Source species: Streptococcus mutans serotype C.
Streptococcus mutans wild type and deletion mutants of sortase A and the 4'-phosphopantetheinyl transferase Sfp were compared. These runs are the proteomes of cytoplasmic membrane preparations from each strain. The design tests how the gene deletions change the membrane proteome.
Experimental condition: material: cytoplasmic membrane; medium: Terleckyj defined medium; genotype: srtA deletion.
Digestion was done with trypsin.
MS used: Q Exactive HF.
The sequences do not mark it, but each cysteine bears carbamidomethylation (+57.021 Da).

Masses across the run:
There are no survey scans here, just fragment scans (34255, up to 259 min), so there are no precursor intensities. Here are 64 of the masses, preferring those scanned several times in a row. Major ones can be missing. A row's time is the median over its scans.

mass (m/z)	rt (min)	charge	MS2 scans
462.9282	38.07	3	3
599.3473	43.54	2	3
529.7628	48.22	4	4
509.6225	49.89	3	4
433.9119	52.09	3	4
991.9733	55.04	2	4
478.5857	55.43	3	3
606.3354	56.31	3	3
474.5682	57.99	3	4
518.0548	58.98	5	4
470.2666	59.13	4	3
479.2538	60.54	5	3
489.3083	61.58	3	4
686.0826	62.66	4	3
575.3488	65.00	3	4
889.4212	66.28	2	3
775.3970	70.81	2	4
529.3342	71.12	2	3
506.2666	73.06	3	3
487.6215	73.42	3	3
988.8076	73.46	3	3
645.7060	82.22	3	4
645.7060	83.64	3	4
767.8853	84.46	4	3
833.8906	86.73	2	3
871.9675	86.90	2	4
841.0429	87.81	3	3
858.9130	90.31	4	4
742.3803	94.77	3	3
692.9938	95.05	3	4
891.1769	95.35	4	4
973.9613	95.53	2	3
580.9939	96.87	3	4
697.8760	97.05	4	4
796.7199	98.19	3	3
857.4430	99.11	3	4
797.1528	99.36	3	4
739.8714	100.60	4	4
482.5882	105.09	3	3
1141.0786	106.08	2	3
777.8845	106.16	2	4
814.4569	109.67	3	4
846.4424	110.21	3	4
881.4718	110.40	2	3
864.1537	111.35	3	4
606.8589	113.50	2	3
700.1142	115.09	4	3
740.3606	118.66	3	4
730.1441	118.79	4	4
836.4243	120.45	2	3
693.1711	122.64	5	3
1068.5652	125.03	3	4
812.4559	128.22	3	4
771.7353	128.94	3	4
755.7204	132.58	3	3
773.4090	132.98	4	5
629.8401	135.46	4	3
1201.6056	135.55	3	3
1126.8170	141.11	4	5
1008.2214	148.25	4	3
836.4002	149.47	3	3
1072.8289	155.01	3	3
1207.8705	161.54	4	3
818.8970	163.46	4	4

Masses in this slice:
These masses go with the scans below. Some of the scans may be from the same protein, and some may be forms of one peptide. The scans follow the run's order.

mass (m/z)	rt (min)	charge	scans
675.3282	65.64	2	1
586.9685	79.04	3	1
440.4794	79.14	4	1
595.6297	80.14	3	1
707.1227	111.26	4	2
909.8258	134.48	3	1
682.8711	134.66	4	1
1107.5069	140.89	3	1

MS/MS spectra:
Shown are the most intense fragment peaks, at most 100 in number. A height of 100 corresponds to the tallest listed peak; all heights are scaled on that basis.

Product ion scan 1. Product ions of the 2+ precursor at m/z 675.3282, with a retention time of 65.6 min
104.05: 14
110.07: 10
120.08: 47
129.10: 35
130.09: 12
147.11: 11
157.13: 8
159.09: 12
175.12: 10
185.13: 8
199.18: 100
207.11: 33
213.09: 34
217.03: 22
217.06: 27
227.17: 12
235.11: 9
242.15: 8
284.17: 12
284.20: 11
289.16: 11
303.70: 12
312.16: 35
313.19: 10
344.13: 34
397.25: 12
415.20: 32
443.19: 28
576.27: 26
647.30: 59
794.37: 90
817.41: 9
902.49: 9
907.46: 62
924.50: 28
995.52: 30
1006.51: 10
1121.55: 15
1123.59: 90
Interpretation: MPDVIFAGTENR
Assignment confidence: 0.99
Also possible: none
Protein: Chromosome partition protein Smc (smc, Q7ZAL0)
Fragment ions: imm. M (104.05), imm. F (120.08), y1 (175.12), y2 (289.16), int(PDV) (312.16), b3 (344.13), a4 (415.20), b4 (443.19), y5 (576.27), y6 (647.30), y7 (794.37), y8 (907.46), y10 (1121.55)

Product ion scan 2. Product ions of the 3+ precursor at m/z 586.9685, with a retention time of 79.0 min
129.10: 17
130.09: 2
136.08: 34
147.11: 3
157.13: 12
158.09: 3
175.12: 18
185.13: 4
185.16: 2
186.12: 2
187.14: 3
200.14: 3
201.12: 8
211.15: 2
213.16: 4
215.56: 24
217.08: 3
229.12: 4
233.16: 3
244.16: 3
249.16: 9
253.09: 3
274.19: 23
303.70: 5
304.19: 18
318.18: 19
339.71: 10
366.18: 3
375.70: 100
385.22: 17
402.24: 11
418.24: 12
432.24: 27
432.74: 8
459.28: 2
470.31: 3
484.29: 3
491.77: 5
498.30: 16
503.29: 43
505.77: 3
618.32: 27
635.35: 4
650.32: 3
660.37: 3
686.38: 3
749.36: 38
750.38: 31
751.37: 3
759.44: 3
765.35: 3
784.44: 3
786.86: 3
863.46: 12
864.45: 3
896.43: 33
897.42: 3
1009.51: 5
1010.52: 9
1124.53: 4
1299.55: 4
Interpretation: LRDIHDLFMDTGLGR
Assignment confidence: 0.99
Also possible: none
Protein: Chromosome partition protein Smc (smc, Q7ZAL0)
Fragment ions: y1-NH3 (158.09), y1 (175.12), int(DI-CO) (201.12), int(DT) (217.08), int(DI) (229.12), int(HD) (253.09), b5++ (318.18), y7-H2O++ (366.18), b6++ (375.70), b3 (385.22), y4 (402.24), b7++ (432.24), b4 (498.30), y5 (503.29), b8++ (505.77), y6 (618.32), b5 (635.35), y7 (749.36), b6 (750.38), b7 (863.46), y8 (896.43), y9 (1009.51), y10 (1124.53)

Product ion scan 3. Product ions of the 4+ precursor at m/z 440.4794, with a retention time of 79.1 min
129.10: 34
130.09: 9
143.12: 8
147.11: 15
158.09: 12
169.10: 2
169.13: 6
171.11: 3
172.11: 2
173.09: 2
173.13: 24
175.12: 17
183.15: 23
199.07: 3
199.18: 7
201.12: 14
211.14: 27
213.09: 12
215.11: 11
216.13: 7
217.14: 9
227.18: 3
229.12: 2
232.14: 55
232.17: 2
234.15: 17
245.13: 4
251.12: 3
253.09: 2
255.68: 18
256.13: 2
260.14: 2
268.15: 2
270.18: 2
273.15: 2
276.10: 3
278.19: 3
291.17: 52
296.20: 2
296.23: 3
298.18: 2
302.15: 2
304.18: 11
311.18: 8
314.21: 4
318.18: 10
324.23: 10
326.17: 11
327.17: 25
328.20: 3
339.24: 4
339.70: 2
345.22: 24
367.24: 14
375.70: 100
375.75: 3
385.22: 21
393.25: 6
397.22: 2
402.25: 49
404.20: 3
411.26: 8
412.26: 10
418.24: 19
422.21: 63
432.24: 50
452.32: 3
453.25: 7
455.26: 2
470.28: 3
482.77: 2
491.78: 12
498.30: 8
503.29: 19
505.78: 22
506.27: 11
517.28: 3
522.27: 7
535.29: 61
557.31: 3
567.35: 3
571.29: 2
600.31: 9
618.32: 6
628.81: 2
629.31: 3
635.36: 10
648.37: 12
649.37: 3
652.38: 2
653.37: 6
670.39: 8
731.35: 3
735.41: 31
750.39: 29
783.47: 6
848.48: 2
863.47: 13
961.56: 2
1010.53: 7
The same neutral mass as scan 2, at another charge and at about the same time. The peaks in common include that scan's b6++, b7, b7++, b8++, y1, y4, y5 and y6.
Interpretation: LRDIHDLFMDTGLGR
Assignment confidence: 0.99
Also possible: none
Protein: Chromosome partition protein Smc (smc, Q7ZAL0)
Fragment ions: y1-NH3 (158.09), y1 (175.12), y2-NH3 (215.11), y2 (232.14), b5++ (318.18), y3 (345.22), b6++ (375.70), b3 (385.22), y4 (402.25), b7++ (432.24), b4 (498.30), y5 (503.29), b8++ (505.78), int(RDIH) (522.27), b9++ (571.29), y6-H2O (600.31), y6 (618.32), b10++ (628.81), b5 (635.36), y7-H2O (731.35), b6 (750.39), b7 (863.47), b8 (1010.53)
Apparently also in the isolation window: MKPLISIIMGSK (3+, m/z 439.93): y1 (147.11), y2 (234.15), b2 (260.14), y3 (291.17), y4 (422.21), y5 (535.29), y6 (648.37), b6 (670.39), y7 (735.41)

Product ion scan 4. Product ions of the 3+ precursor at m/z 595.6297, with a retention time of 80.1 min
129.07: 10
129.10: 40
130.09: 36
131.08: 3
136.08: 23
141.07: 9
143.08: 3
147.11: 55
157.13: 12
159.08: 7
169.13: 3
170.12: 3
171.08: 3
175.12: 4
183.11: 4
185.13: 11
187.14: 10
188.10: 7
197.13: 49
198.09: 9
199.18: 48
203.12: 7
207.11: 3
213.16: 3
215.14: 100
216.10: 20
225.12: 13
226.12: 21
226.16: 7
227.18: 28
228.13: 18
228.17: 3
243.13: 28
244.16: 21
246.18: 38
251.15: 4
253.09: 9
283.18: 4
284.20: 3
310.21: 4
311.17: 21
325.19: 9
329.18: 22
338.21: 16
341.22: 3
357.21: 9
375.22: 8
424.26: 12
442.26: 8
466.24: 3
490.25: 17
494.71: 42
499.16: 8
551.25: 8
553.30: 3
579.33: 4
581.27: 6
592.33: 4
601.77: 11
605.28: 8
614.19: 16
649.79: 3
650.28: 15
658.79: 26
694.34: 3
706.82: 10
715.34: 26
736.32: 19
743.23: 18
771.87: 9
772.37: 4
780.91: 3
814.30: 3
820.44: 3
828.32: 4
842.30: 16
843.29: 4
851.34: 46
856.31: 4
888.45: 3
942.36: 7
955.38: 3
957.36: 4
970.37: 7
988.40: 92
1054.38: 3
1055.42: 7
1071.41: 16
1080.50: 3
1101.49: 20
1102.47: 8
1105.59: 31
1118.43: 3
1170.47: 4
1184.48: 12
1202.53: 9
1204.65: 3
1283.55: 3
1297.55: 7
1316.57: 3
Interpretation: ELLLNTIHDMDDEVK
Assignment confidence: 0.99
Also possible: none
Protein: Chromosome partition protein Smc (smc, Q7ZAL0)
Fragment ions: y1-H2O (129.10), y1-NH3 (130.09), y1 (147.11), int(NT-CO) (188.10), int(NT-H2O) (198.09), int(LL-CO) (199.18), a2 (215.14), int(NT) (216.10), b2-H2O (225.12), int(LL) (227.18), int(LN) (228.13), y2-H2O (228.17), b2 (243.13), y2 (246.18), int(IH) (251.15), int(HD) (253.09), int(LNT-H2O) (311.17), int(LNT) (329.18), b3-H2O (338.21), int(LLN) (341.22), y3-H2O (357.21), y3 (375.22), int(LLNT) (442.26), int(NTIH) (466.24), y4 (490.25), y8++ (494.71), int(HDMD) (499.16), y9++ (551.25), y10++ (601.77), y5 (605.28), y11-H2O++ (649.79), y11-NH3++ (650.28), y11++ (658.79), y12-NH3++ (706.82), y12++ (715.34), y6 (736.32), y13++ (771.87), y7 (851.34), y8 (988.40), y9 (1101.49), y10 (1202.53), y11 (1316.57)

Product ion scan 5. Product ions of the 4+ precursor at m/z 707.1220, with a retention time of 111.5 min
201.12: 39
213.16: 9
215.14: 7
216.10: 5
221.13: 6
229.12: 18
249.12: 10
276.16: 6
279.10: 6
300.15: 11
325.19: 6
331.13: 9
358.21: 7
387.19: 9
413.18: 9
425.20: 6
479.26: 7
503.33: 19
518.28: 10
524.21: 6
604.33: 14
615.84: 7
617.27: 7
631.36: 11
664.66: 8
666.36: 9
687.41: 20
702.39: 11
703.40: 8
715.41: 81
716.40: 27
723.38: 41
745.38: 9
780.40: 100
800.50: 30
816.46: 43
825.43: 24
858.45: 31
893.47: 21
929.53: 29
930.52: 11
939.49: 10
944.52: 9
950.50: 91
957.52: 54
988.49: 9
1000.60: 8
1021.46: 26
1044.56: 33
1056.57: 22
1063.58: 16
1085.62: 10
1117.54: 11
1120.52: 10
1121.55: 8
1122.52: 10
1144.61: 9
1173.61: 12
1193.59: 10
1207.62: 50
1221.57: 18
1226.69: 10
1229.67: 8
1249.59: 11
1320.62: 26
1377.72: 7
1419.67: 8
Interpretation: QNNTTFIKPELDHLTQELALLEEK isolated at M+1
Assignment confidence: 0.30
Also possible: QNN(deam)TTFIKPELDHLTQELALLEEK (prob. 0.10); QN(deam)NTTFIKPELDHLTQELALLEEK (prob. 0.10)
The extra dalton could be deamidation or an isotope peak.
Protein: Chromosome partition protein Smc (smc, Q7ZAL0), if the peptide is right
Fragment ions, taking the likeliest candidate: y2 (276.16), y3-H2O (387.19), y4 (518.28), y5 (631.36), b23+++ (893.47), y16++ (939.49), y8 (944.52), b9 (1044.56), b10 (1173.61)

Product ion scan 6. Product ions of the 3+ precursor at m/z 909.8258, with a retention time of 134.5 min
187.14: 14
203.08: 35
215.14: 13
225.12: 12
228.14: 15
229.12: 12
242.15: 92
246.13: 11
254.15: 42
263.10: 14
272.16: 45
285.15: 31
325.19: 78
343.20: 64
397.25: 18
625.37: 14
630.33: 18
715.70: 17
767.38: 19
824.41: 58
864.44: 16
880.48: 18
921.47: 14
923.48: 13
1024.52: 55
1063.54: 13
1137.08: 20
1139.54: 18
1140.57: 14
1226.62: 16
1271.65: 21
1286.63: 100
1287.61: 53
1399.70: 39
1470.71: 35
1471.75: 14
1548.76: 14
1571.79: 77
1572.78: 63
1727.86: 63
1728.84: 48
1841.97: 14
Interpretation: LQTIFGNLLGVTAIFDTVGHANQAAR
Assignment confidence: 0.90
Also possible: none
Protein: Chromosome partition protein Smc (smc, Q7ZAL0)
Fragment ions: int(TI-CO) (187.14), int(TI) (215.14), b2-NH3 (225.12), b2 (242.15), int(FD) (263.10), int(GNL) (285.15), b3-H2O (325.19), b3 (343.20), y6 (630.33), y7 (767.38), y8 (824.41), y17++ (864.44), y9 (923.48), y10 (1024.52), y11 (1139.54), y12 (1286.63), y13 (1399.70), y14 (1470.71), y15 (1571.79), y17 (1727.86)
Apparently also in the isolation window: ISALVQNEVILNYYIDKVSDLYR (3+, m/z 910.15): b3 (272.16), y7 (880.48), y10 (1271.65), y12 (1548.76)

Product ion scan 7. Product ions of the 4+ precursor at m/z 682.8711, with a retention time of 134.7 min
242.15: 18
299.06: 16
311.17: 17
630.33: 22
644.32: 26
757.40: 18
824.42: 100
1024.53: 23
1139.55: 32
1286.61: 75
Interpretation: LQTIFGNLLGVTAIFDTVGHANQAAR isolated at M+1
Assignment confidence: 0.60
Also possible: none
Protein: Chromosome partition protein Smc (smc, Q7ZAL0), if the peptide is right
Fragment ions: b2 (242.15), y6 (630.33), b7-NH3 (757.40), y8 (824.42), y10 (1024.53), y11 (1139.55), y12 (1286.61)

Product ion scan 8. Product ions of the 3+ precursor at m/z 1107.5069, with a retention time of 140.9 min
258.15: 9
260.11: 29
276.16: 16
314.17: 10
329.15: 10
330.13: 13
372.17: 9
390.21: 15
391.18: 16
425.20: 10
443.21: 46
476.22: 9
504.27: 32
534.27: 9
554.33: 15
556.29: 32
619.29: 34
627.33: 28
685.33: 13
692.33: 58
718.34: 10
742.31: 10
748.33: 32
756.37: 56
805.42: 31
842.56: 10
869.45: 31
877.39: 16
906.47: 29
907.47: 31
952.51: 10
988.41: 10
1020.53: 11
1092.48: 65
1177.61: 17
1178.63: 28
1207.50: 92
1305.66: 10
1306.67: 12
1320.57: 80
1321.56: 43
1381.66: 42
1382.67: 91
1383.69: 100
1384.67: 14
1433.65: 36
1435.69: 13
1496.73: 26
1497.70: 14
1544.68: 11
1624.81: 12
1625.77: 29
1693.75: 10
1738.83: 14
Interpretation: LAEELAELEQNEAGMMQLLDSQEEDLDEK
Assignment confidence: 0.99
Also possible: none
Protein: Chromosome partition protein Smc (smc, Q7ZAL0)
Fragment ions: y2-H2O (258.15), int(MQ) (260.11), y2 (276.16), b3 (314.17), int(AEE) (330.13), int(EEL) (372.17), y3 (391.18), b4-H2O (425.20), b4 (443.21), y4 (504.27), b5 (556.29), y5 (619.29), b6 (627.33), y6 (748.33), b7 (756.37), b8 (869.45), y7 (877.39), y8-NH3 (988.41), y9 (1092.48), y10 (1207.50), y11 (1320.57), y12 (1433.65), b14 (1497.70), y13-NH3 (1544.68)
Apparently also in the isolation window: VLVNQPDSVGGIGDVYTDALQASLTLGTGSWGK (3+, m/z 1106.90): y3 (390.21), y5 (534.27), b5 (554.33), y7 (692.33), y8 (805.42), y9 (906.47), b9 (952.51), y12 (1177.61)

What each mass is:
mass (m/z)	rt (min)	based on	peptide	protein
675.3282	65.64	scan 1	MPDVIFAGTENR	smc
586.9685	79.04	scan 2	LRDIHDLFMDTGLGR	smc
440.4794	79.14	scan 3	LRDIHDLFMDTGLGR	smc
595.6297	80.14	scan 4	ELLLNTIHDMDDEVK	smc
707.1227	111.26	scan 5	QNNTTFIKPELDHLTQELALLEEK isolated at M+1 (only a guess)	smc, if the peptide is right
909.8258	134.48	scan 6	LQTIFGNLLGVTAIFDTVGHANQAAR	smc
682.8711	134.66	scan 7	LQTIFGNLLGVTAIFDTVGHANQAAR isolated at M+1 (uncertain)	smc, if the peptide is right
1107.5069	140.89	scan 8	LAEELAELEQNEAGMMQLLDSQEEDLDEK	smc

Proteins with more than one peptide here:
- Scans 1, 2, 3, 4, 6 and 8: 5 peptides of Chromosome partition protein Smc (smc, Q7ZAL0). These scans cover residues 61-72, 121-135, 613-638, 832-860 and 1010-1024 of its 1178 residues. Scans 5 and 7 may belong here too.